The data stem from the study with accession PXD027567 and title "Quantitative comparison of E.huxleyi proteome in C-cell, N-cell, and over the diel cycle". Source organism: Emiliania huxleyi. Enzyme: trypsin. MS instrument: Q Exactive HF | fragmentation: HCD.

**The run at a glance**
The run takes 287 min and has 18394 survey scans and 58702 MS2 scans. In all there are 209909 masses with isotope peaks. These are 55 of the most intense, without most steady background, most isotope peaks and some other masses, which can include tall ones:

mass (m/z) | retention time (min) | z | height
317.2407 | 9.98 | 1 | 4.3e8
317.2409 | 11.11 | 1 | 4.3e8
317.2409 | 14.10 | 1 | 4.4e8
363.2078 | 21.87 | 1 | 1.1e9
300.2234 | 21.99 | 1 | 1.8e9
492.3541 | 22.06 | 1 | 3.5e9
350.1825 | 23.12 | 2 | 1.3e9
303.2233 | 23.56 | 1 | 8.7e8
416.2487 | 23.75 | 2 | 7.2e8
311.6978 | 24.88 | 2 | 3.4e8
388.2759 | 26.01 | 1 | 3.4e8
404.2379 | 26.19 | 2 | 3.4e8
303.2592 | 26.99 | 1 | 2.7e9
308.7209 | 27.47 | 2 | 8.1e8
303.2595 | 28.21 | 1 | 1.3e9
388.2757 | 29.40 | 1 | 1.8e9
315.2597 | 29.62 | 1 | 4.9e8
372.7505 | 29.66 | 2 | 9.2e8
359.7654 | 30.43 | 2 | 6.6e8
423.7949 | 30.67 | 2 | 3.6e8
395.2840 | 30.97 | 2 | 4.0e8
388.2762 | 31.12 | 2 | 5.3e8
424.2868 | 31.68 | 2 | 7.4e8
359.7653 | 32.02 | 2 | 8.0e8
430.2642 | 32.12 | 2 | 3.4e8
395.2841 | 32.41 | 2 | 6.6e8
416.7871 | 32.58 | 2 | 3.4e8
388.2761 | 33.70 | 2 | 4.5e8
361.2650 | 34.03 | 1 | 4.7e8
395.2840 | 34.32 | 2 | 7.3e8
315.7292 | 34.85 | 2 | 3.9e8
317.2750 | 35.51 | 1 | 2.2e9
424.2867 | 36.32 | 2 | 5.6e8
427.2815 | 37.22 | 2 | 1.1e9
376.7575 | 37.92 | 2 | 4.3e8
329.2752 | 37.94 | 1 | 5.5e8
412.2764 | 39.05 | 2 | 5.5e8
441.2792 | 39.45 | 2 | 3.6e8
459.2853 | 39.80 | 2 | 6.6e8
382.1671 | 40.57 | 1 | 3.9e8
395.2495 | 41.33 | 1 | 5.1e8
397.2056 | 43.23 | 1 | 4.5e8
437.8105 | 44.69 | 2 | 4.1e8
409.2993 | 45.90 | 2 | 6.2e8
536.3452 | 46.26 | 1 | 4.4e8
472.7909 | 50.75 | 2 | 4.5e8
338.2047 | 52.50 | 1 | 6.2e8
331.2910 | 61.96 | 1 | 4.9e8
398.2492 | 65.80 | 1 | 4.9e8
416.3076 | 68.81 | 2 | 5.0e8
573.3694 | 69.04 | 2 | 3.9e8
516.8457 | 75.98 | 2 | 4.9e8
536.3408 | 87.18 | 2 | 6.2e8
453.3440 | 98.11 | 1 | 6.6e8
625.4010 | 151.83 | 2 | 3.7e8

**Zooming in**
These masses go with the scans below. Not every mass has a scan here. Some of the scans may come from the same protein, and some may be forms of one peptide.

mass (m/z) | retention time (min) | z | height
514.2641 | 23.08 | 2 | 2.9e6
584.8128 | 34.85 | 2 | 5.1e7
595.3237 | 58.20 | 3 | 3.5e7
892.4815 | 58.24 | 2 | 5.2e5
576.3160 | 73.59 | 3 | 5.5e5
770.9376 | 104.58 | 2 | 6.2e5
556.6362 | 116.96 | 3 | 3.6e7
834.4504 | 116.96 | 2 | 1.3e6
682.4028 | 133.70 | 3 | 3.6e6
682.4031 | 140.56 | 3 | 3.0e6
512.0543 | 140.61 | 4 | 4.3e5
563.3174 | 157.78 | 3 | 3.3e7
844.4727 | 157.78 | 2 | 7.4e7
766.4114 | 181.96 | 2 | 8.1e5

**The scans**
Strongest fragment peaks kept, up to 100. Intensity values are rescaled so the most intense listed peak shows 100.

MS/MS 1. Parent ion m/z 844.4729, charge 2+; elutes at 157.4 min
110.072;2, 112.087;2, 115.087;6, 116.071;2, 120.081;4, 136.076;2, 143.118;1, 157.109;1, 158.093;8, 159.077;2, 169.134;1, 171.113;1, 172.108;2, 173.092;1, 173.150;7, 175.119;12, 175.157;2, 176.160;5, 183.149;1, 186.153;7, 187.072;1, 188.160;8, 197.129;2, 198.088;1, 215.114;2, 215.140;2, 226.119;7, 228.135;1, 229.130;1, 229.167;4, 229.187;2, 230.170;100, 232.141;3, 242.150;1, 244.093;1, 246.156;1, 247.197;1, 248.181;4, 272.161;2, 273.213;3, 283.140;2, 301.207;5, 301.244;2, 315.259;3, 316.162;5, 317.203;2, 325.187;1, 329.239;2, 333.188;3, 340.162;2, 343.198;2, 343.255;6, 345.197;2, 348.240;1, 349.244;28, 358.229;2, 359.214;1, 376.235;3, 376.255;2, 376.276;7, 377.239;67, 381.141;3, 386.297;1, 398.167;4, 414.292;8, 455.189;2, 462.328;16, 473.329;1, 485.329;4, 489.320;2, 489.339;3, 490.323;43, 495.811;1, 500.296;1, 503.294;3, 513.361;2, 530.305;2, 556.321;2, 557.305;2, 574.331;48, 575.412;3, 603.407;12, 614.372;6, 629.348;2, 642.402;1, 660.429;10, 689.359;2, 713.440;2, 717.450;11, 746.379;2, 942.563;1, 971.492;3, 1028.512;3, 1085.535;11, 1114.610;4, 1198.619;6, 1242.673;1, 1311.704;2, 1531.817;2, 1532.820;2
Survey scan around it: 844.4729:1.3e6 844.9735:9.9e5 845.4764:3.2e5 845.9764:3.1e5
Interpreted peaks: [(175.119, "y1+"), (232.141, "y2+"), (333.188, "y3+"), (503.294, "y5+"), (574.331, "y6+"), (689.359, "y7+"), (746.379, "y8+"), (971.492, "y10+"), (1028.512, "y11+"), (1085.535, "y12+"), (1198.619, "y13+"), (1311.704, "y14+"), (377.239, "b1+"), (490.323, "b2+"), (603.407, "b3+"), (660.429, "b4+"), (717.450, "b5+"), (942.563, "b7+"), (1114.610, "b9+"), (1242.673, "b11+"), (157.109, "y1-H2O+"), (158.093, "y1-NH3+"), (215.114, "y2-NH3+"), (316.162, "y3-NH3+"), (556.321, "y6-H2O+"), (557.305, "y6-NH3+"), (349.244, "a1+"), (462.328, "a2+"), (575.412, "a3+"), (143.118, "int. IG-CO"), (159.077, "int. TG"), (171.113, "int. IG"), (187.072, "int. DA"), (197.129, "int. LT-H2O"), (215.140, "int. LT"), (226.119, "int. PQ"), (228.135, "int. IGG"), (242.150, "int. AGL"), (244.093, "int. GDA"), (272.161, "int. GLT"), (283.140, "int. GPQ"), (325.187, "int. IGGP"), (340.162, "int. GGPQ"), (343.198, "int. AGLT"), (398.167, "int. PQGD"), (112.087, "immonium R-NH3"), (120.081, "immonium F"), (230.170, "intact tag")]
Top hit: [+229.1629]-FIIGGPQGDAGLTGR (0.99)

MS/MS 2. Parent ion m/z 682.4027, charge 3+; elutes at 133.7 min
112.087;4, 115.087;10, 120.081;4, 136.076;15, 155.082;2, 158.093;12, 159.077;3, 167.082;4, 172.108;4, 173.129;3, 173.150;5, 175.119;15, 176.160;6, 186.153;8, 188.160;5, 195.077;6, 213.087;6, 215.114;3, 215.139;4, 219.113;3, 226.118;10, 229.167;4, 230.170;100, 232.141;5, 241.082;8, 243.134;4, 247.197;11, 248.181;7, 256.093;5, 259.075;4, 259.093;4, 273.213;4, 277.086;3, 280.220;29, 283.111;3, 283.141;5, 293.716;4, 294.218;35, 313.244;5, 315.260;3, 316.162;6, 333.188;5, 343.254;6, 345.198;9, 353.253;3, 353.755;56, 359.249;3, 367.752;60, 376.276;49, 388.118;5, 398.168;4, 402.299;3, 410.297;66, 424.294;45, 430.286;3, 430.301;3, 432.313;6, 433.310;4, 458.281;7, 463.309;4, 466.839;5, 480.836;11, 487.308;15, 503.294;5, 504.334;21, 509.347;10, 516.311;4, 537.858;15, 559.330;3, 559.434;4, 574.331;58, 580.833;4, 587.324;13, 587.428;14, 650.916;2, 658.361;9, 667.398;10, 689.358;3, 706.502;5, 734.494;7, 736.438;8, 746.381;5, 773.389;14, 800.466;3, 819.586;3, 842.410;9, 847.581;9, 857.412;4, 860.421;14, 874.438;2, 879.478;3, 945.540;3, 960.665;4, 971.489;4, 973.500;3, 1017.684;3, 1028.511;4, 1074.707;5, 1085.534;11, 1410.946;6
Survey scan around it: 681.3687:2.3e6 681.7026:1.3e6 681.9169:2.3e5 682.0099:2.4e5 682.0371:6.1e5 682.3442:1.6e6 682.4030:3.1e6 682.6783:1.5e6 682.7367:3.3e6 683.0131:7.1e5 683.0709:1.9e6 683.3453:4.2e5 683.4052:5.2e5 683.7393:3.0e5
Relative to scan 1, the neutral mass is about 357.26 Da heavier. Shared peaks include scan 1's y3+, y5+, y6+, y7+, y8+, y10+, y11+ and y12+. Moved by the same mass: that scan's b1+ to 734.494 (b2+ here), b2+ to 847.581 (b3+ here), b3+ to 960.665 (b4+ here), b4+ to 1017.684 (b5+ here), b5+ to 1074.707 (b6+ here).
Interpreted peaks: [(175.119, "y1+"), (232.141, "y2+"), (333.188, "y3+"), (503.294, "y5+"), (574.331, "y6+"), (689.358, "y7+"), (746.381, "y8+"), (874.438, "y9+"), (971.489, "y10+"), (1028.511, "y11+"), (1085.534, "y12+"), (587.428, "b1+"), (294.218, "b1++"), (734.494, "b2+"), (367.752, "b2++"), (847.581, "b3+"), (424.294, "b3++"), (960.665, "b4+"), (480.836, "b4++"), (1017.684, "b5+"), (509.347, "b5++"), (1074.707, "b6+"), (537.858, "b6++"), (736.438, "b10++"), (800.466, "b12++"), (158.093, "y1-NH3+"), (215.114, "y2-NH3+"), (316.162, "y3-NH3+"), (857.412, "y9-NH3+"), (559.434, "a1+"), (706.502, "a2+"), (819.586, "a3+"), (283.141, "int. GPQ"), (398.168, "int. PQGD"), (112.087, "immonium R-NH3"), (120.081, "immonium F"), (230.170, "intact tag")]
Top hit: [+229.1629]-K[+229.1629]FIIGGPQGDAGLTGR (0.99)

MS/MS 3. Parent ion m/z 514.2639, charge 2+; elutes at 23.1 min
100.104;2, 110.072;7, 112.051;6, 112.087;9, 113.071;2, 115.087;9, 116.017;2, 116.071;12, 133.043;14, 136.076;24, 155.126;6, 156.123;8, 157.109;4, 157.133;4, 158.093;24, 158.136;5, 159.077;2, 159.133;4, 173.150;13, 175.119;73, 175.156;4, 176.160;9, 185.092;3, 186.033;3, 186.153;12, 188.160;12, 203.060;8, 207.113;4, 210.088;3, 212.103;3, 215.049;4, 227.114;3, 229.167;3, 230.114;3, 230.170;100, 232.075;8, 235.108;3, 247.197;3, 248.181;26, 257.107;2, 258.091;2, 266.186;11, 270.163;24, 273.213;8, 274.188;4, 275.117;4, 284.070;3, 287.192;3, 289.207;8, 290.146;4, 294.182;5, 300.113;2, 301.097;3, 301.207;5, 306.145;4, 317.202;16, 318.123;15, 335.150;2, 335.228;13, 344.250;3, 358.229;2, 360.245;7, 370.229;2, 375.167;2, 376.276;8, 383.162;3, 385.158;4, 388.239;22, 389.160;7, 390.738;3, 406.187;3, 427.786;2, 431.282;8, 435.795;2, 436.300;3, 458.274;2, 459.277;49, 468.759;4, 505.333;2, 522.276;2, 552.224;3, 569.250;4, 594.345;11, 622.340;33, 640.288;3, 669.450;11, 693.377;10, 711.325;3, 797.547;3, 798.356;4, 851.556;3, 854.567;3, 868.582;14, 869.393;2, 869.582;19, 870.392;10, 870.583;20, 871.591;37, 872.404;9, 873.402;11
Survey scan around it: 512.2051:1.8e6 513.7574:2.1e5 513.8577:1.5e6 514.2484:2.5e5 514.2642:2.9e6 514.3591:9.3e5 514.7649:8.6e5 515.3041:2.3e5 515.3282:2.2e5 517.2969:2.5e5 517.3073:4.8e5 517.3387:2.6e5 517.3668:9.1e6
Interpreted peaks: [(175.119, "y1+"), (335.150, "y2+"), (406.187, "y3+"), (569.250, "y4+"), (640.288, "y5+"), (711.325, "y6+"), (317.202, "b1+"), (388.239, "b2+"), (459.277, "b3+"), (622.340, "b4+"), (693.377, "b5+"), (157.109, "y1-H2O+"), (158.093, "y1-NH3+"), (318.123, "y2-NH3+"), (389.160, "y3-NH3+"), (552.224, "y4-NH3+"), (370.229, "b2-H2O+"), (289.207, "a1+"), (360.245, "a2+"), (431.282, "a3+"), (594.345, "a4+"), (306.145, "int. AAY"), (112.087, "immonium R-NH3"), (133.043, "immonium C(cam)"), (136.076, "immonium Y"), (230.170, "intact tag")]
Top hit: [+229.1629]-SAAYAC[+57.0215]R (0.99)

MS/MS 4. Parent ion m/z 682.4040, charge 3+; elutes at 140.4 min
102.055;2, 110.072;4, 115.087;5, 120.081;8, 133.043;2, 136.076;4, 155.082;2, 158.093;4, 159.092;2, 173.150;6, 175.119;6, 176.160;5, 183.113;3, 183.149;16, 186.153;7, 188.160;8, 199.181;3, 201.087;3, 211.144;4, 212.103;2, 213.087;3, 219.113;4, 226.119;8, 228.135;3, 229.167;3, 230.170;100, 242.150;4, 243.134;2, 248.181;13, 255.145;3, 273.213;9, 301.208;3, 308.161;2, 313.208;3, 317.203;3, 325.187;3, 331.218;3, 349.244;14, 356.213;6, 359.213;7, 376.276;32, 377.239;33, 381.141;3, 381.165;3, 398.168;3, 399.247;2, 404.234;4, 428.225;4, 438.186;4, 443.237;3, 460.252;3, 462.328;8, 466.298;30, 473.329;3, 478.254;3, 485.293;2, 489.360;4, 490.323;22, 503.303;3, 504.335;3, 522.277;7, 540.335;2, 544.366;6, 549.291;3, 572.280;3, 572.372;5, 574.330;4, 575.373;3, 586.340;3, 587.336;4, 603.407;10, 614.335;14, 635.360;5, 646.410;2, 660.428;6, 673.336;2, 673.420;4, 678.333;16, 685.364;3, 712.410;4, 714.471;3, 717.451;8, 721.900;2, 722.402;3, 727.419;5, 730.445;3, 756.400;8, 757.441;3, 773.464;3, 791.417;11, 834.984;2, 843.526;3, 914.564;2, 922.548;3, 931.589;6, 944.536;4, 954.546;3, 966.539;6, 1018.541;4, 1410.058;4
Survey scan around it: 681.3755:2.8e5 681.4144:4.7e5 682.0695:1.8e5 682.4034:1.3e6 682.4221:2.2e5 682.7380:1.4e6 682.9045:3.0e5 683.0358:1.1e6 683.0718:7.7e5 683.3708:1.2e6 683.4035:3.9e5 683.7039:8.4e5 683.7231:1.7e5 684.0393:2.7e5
Compared with scan 1, the neutral mass is about 357.26 Da heavier. Recurring here: scan 1's b1+, b2+, b3+, b4+ and b5+. Shifted by that mass: scan 1's y6+ to 931.589 (y7+ here).
Interpreted peaks: [(376.276, "y1+"), (931.589, "y7+"), (466.298, "y7++"), (721.900, "y13++"), (834.984, "y15++"), (377.239, "b1+"), (490.323, "b2+"), (603.407, "b3+"), (660.428, "b4+"), (717.451, "b5+"), (572.372, "y3-NH3+"), (673.420, "y4-NH3+"), (843.526, "y6-NH3+"), (914.564, "y7-NH3+"), (349.244, "a1+"), (462.328, "a2+"), (212.103, "int. GGP"), (228.135, "int. IGG"), (242.150, "int. AGL"), (325.187, "int. IGGP"), (398.168, "int. PQGD"), (120.081, "immonium F"), (230.170, "intact tag"), (722.402, "y13++ 13C")]
Top hit: [+229.1629]-FIIGGPQGDAGLTGRK[+229.1629] (0.90)

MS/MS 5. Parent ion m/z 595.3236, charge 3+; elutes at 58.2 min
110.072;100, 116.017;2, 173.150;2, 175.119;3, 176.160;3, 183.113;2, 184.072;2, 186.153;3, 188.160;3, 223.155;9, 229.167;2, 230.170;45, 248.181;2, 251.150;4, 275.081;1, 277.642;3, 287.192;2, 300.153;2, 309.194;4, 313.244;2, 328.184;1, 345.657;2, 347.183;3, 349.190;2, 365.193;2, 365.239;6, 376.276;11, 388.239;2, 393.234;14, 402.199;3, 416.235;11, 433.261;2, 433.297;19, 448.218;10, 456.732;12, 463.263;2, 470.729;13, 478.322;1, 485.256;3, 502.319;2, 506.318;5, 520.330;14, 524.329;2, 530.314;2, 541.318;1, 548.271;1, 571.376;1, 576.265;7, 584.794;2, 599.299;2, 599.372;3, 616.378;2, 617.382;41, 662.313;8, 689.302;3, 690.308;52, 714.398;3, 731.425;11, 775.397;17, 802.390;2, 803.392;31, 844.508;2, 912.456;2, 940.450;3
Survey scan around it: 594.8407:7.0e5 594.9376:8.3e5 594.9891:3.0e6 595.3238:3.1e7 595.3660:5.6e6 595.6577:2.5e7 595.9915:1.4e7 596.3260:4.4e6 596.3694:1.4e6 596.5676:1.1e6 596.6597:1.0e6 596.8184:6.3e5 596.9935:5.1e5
Interpreted peaks: [(376.276, "y1+"), (433.297, "y2+"), (520.330, "y3+"), (617.382, "y4+"), (309.194, "y4++"), (731.425, "y5+"), (844.508, "y6+"), (287.192, "b1+"), (416.235, "b2+"), (576.265, "b3+"), (690.308, "b4+"), (803.392, "b5+"), (940.450, "b6+"), (470.729, "b6++"), (502.319, "y3-H2O+"), (599.372, "y4-H2O+"), (714.398, "y5-NH3+"), (388.239, "a2+"), (548.271, "a3+"), (662.313, "a4+"), (775.397, "a5+"), (912.456, "a6+"), (223.155, "int. LH-CO"), (251.150, "int. LH"), (275.081, "int. C[+57.0215]N"), (365.193, "int. NLH"), (110.072, "immonium H"), (230.170, "intact tag")]
Top hit: [+229.1629]-GEC[+57.0215]NLHINPSGK[+229.1629] (0.99)

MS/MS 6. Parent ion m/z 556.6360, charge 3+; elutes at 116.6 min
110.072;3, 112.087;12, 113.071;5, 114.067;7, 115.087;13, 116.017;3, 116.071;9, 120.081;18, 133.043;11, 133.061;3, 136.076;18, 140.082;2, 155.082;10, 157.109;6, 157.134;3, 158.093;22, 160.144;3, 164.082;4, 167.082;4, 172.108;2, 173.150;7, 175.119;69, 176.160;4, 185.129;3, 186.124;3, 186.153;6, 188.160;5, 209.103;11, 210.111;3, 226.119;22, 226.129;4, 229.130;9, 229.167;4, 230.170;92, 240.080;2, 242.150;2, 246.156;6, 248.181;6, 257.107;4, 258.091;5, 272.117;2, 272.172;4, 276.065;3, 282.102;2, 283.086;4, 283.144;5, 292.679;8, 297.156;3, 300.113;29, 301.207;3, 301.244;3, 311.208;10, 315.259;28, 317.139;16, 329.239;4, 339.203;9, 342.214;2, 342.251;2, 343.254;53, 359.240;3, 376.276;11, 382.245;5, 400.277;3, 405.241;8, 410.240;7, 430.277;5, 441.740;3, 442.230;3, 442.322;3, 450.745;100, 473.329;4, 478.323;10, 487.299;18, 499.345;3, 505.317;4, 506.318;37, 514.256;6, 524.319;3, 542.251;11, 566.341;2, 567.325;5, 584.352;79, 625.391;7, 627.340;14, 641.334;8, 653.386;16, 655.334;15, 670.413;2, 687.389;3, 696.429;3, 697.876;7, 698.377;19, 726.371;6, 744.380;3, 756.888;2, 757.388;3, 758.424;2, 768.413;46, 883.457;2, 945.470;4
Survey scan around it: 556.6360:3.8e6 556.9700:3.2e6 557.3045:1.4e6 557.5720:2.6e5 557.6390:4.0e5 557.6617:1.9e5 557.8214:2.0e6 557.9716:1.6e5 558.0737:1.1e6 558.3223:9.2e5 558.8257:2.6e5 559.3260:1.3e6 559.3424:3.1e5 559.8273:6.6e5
Interpreted peaks: [(175.119, "y1+"), (246.156, "y2+"), (359.240, "y3+"), (430.277, "y4+"), (487.299, "y5+"), (584.352, "y6+"), (292.679, "y6++"), (450.745, "y8++"), (343.254, "b1+"), (506.318, "b2+"), (653.386, "b3+"), (768.413, "b4+"), (655.334, "b9++"), (157.109, "y1-H2O+"), (158.093, "y1-NH3+"), (229.130, "y2-NH3+"), (342.214, "y3-NH3+"), (567.325, "y6-NH3+"), (883.457, "y8-NH3+"), (442.230, "y8-NH3++"), (315.259, "a1+"), (478.323, "a2+"), (625.391, "a3+"), (155.082, "int. PG"), (157.134, "int. AL-CO"), (185.129, "int. AL"), (226.119, "int. PGA"), (242.150, "int. GAL"), (276.065, "int. DC[+57.0215]"), (317.139, "int. C[+57.0215]R"), (339.203, "int. PGAL"), (410.240, "int. PGALA"), (112.087, "immonium R-NH3"), (120.081, "immonium F"), (133.043, "immonium C(cam)"), (136.076, "immonium Y"), (230.170, "intact tag")]
Top hit: [+229.1629]-LYFDC[+57.0215]RPGALAR (0.99)

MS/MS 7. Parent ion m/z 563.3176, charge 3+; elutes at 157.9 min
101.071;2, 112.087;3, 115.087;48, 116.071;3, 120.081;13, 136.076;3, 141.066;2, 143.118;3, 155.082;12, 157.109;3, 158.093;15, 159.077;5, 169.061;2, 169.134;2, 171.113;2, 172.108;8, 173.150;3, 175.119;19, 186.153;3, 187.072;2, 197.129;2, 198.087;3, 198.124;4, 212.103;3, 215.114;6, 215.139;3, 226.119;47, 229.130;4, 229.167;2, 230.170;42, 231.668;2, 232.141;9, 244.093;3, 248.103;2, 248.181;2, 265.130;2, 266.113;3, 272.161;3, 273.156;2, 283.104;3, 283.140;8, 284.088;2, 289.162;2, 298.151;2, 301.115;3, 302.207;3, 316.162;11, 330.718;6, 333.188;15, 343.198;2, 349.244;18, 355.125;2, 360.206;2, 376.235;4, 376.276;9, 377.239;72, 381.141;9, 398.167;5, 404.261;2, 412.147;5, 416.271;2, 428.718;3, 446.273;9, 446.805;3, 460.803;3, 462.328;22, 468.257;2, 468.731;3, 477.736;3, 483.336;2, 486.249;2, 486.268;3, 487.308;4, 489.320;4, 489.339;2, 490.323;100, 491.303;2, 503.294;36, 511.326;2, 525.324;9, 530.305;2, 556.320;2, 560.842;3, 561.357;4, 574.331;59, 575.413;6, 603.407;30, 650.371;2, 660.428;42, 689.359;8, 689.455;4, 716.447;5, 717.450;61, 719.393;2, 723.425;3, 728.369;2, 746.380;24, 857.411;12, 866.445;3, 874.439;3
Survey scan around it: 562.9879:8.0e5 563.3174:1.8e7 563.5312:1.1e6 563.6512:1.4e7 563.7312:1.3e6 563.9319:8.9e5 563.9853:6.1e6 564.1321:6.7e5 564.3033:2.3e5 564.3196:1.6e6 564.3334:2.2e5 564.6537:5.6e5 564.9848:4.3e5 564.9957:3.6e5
Same neutral mass as scan 1, in a different charge state. Shared peaks include that scan's b5+, y1+, y2+, y3+, y5+, y6+, y7+ and y8+.
Interpreted peaks: [(175.119, "y1+"), (232.141, "y2+"), (333.188, "y3+"), (446.273, "y4+"), (503.294, "y5+"), (574.331, "y6+"), (689.359, "y7+"), (746.380, "y8+"), (874.439, "y9+"), (486.249, "y10++"), (377.239, "b1+"), (490.323, "b2+"), (603.407, "b3+"), (660.428, "b4+"), (717.450, "b5+"), (157.109, "y1-H2O+"), (158.093, "y1-NH3+"), (215.114, "y2-NH3+"), (316.162, "y3-NH3+"), (486.268, "y5-NH3+"), (556.320, "y6-H2O+"), (728.369, "y8-H2O+"), (857.411, "y9-NH3+"), (428.718, "y9-H2O++"), (477.736, "y10-NH3++"), (349.244, "a1+"), (462.328, "a2+"), (575.413, "a3+"), (689.455, "a5+"), (141.066, "int. TG-H2O"), (143.118, "int. IG-CO"), (155.082, "int. GP"), (159.077, "int. TG"), (171.113, "int. IG"), (187.072, "int. DA"), (197.129, "int. LT-H2O"), (198.124, "int. PQ-CO"), (212.103, "int. GGP"), (215.139, "int. LT"), (226.119, "int. PQ"), (244.093, "int. GDA"), (272.161, "int. GLT"), (283.140, "int. GPQ"), (301.115, "int. QGD"), (343.198, "int. AGLT"), (398.167, "int. PQGD"), (101.071, "immonium Q"), (112.087, "immonium R-NH3"), (120.081, "immonium F"), (230.170, "intact tag")]
Top hit: [+229.1629]-FIIGGPQGDAGLTGR (0.99)

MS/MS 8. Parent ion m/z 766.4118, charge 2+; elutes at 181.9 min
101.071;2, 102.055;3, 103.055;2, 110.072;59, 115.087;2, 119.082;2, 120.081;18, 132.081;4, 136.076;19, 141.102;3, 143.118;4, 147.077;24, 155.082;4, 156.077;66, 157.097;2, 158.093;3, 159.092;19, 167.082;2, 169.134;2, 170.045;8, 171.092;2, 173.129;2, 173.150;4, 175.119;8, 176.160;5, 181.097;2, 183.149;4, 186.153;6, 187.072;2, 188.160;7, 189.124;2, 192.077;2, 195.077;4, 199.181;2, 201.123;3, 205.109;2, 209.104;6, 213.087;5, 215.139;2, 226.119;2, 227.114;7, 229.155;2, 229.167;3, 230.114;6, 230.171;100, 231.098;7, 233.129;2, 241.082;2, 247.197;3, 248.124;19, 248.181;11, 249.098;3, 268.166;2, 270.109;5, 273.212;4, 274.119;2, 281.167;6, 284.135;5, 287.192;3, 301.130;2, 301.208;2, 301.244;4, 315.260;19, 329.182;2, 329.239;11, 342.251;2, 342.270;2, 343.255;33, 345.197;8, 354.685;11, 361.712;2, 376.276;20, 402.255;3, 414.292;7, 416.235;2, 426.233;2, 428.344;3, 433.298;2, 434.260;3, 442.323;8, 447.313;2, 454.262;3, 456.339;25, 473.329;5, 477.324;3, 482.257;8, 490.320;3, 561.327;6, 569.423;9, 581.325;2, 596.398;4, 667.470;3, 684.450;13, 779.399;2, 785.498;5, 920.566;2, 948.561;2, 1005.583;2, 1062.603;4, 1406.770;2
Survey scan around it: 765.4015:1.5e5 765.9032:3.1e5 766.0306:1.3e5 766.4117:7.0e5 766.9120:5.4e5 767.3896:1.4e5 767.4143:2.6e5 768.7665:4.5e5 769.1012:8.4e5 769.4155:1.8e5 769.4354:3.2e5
Interpreted peaks: [(156.077, "y1+"), (227.114, "y2+"), (284.135, "y3+"), (343.255, "b1+"), (456.339, "b2+"), (569.423, "b3+"), (684.450, "b4+"), (785.498, "b5+"), (948.561, "b6+"), (1005.583, "b7+"), (1062.603, "b8+"), (209.104, "y2-H2O+"), (315.260, "a1+"), (428.344, "a2+"), (920.566, "a6+"), (301.130, "int. GGW"), (110.072, "immonium H"), (136.076, "immonium Y"), (159.092, "immonium W"), (230.171, "intact tag")]
Top hit: [+229.1629]-IIIDTYGGWGAH (0.99)

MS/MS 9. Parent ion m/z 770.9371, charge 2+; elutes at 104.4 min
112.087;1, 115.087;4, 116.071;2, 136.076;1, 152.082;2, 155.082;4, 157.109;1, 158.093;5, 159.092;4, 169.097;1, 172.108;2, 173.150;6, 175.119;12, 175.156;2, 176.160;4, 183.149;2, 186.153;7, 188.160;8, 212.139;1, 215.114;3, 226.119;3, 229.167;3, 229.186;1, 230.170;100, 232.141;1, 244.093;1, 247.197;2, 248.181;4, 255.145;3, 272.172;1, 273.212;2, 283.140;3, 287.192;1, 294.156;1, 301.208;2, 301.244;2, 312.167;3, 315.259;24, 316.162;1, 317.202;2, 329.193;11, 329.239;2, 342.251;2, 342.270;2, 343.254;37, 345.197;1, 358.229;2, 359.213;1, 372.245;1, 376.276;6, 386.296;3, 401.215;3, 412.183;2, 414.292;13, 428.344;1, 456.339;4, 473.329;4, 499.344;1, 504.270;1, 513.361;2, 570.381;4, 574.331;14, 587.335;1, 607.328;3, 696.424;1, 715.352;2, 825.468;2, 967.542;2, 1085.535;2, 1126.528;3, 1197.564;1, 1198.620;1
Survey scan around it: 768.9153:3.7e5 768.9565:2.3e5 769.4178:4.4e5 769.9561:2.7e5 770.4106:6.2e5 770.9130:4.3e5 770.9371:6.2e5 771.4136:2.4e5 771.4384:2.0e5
Against scan 7, this peptide measures about 147.07 Da lighter. Shared peaks include that scan's y1+, y2+ and y6+. Moved by the same mass: scan 7's b2+ to 343.254 (b1+ here), b3+ to 456.339 (b2+ here), b4+ to 513.361 (b3+ here), b5+ to 570.381 (b4+ here).
Interpreted peaks: [(175.119, "y1+"), (232.141, "y2+"), (574.331, "y6+"), (1085.535, "y12+"), (1198.620, "y13+"), (343.254, "b1+"), (456.339, "b2+"), (513.361, "b3+"), (570.381, "b4+"), (967.542, "b8+"), (157.109, "y1-H2O+"), (158.093, "y1-NH3+"), (215.114, "y2-NH3+"), (316.162, "y3-NH3+"), (315.259, "a1+"), (428.344, "a2+"), (244.093, "int. GDA"), (283.140, "int. GPQ"), (112.087, "immonium R-NH3"), (230.170, "intact tag")]
Top hit: [+229.1629]-IIGGPQGDAGLTGR (0.99)

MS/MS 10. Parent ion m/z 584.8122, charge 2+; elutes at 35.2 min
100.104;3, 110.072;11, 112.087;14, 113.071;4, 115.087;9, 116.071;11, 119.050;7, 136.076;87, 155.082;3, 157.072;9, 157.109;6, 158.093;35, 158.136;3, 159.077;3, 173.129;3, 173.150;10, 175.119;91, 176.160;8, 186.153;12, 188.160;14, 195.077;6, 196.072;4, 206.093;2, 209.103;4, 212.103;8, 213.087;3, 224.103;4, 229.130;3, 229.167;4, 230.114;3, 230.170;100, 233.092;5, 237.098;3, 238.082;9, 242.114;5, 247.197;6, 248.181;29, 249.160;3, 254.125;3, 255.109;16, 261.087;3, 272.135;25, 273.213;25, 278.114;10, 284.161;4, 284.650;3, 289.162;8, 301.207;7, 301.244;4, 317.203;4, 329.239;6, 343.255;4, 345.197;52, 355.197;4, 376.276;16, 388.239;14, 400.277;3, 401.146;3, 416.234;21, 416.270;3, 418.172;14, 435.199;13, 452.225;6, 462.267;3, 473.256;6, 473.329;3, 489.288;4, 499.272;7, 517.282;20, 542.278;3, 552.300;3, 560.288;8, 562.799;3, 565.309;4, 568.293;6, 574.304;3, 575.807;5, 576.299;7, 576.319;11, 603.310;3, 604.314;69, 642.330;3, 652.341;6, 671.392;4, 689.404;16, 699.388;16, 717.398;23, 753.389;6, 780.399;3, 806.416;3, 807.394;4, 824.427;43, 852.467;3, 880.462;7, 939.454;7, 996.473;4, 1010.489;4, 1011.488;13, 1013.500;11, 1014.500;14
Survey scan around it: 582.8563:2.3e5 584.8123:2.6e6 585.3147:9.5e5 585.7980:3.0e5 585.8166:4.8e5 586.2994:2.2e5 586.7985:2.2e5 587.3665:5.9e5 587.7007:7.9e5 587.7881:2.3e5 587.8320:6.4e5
Interpreted peaks: [(175.119, "y1+"), (289.162, "y2+"), (452.225, "y3+"), (565.309, "y4+"), (652.341, "y5+"), (753.389, "y6+"), (824.427, "y7+"), (345.197, "b1+"), (416.234, "b2+"), (517.282, "b3+"), (604.314, "b4+"), (717.398, "b5+"), (880.462, "b6+"), (157.109, "y1-H2O+"), (158.093, "y1-NH3+"), (272.135, "y2-NH3+"), (435.199, "y3-NH3+"), (806.416, "y7-H2O+"), (807.394, "y7-NH3+"), (499.272, "b3-H2O+"), (699.388, "b5-H2O+"), (317.203, "a1+"), (388.239, "a2+"), (489.288, "a3+"), (576.319, "a4+"), (689.404, "a5+"), (852.467, "a6+"), (575.807, "prec-H2O++"), (576.299, "prec-NH3++"), (278.114, "int. YN"), (112.087, "immonium R-NH3"), (136.076, "immonium Y"), (230.170, "intact tag")]
Top hit: [+229.1629]-DATSIYNR (0.99)

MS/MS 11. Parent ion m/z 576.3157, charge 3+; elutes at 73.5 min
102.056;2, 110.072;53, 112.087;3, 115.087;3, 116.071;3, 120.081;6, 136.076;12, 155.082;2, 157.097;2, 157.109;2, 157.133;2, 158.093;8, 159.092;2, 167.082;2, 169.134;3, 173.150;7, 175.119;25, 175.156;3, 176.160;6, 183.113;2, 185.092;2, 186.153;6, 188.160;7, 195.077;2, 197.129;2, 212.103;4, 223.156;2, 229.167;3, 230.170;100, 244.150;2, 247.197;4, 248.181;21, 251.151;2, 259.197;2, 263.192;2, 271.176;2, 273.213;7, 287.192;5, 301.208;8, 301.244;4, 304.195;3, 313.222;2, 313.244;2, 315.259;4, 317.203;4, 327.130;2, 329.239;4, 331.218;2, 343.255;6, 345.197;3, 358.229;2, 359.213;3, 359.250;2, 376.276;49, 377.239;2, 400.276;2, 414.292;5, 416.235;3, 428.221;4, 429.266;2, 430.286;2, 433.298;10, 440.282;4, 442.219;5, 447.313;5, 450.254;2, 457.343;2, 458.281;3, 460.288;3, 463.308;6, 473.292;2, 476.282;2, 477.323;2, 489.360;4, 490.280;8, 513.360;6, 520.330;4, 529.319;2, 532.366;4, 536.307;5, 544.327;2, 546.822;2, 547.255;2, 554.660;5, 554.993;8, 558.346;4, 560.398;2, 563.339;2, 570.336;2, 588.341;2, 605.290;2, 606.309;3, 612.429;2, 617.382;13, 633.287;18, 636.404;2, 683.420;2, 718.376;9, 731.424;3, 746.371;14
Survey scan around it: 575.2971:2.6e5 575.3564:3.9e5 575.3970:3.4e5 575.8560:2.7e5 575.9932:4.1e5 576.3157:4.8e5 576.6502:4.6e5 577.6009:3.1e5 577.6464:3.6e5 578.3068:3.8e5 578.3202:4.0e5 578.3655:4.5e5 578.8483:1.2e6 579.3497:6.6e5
Relative to scan 5, the neutral mass is about 57.02 Da lighter. Recurring here: scan 5's b1+, b2+, y1+, y2+, y3+, y4+ and y5+. Shifted by that mass, divided by the ion's charge: that scan's b4+ to 633.287, b5+ to 746.371, b6++ to 442.219.
Interpreted peaks: [(376.276, "y1+"), (433.298, "y2+"), (520.330, "y3+"), (617.382, "y4+"), (731.424, "y5+"), (287.192, "b1+"), (416.235, "b2+"), (633.287, "b4+"), (746.371, "b5+"), (442.219, "b6++"), (359.250, "y1-NH3+"), (259.197, "a1+"), (605.290, "a4+"), (718.376, "a5+"), (102.056, "immonium E"), (110.072, "immonium H"), (230.170, "intact tag")]
Top hit: [+229.1629]-GECNLHINPSGK[+229.1629] (0.99)

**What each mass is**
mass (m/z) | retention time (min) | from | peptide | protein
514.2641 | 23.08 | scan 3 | [+229.1629]-SAAYAC[+57.0215]R | methionine adenosyltransferase (A0A7S3RWI7)
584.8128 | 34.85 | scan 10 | [+229.1629]-DATSIYNR | methionine adenosyltransferase (A0A7S3RWI7)
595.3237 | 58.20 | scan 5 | [+229.1629]-GEC[+57.0215]NLHINPSGK[+229.1629] | methionine adenosyltransferase (A0A7S3RWI7)
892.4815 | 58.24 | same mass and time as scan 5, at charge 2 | [+229.1629]-GEC[+57.0215]NLHINPSGK[+229.1629] | methionine adenosyltransferase (A0A7S3RWI7)
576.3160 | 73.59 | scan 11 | [+229.1629]-GECNLHINPSGK[+229.1629] | methionine adenosyltransferase (A0A7S3RWI7)
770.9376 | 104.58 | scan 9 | [+229.1629]-IIGGPQGDAGLTGR | methionine adenosyltransferase (A0A7S3RWI7)
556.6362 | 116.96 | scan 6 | [+229.1629]-LYFDC[+57.0215]RPGALAR | methionine adenosyltransferase (A0A7S3RWI7)
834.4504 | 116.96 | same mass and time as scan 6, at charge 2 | [+229.1629]-LYFDC[+57.0215]RPGALAR | methionine adenosyltransferase (A0A7S3RWI7)
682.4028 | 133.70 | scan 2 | [+229.1629]-K[+229.1629]FIIGGPQGDAGLTGR | methionine adenosyltransferase (A0A7S3RWI7)
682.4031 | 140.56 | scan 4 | [+229.1629]-FIIGGPQGDAGLTGRK[+229.1629] | methionine adenosyltransferase (A0A7S3RWI7)
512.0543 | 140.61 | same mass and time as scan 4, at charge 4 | [+229.1629]-FIIGGPQGDAGLTGRK[+229.1629] | methionine adenosyltransferase (A0A7S3RWI7)
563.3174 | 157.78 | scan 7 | [+229.1629]-FIIGGPQGDAGLTGR | methionine adenosyltransferase (A0A7S3RWI7)
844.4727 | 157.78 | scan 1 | [+229.1629]-FIIGGPQGDAGLTGR | methionine adenosyltransferase (A0A7S3RWI7)
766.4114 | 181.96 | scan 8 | [+229.1629]-IIIDTYGGWGAH | methionine adenosyltransferase (A0A7S3RWI7)

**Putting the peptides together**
- Scans 1, 2, 3, 4, 5, 6, 7, 8, 9, 10 and 11: 9 peptides of methionine adenosyltransferase (EHUX00137_LOCUS9428, A0A7S3RWI7). These scans cover residues 292-339, 355-361 and 415-426 of its 493 residues.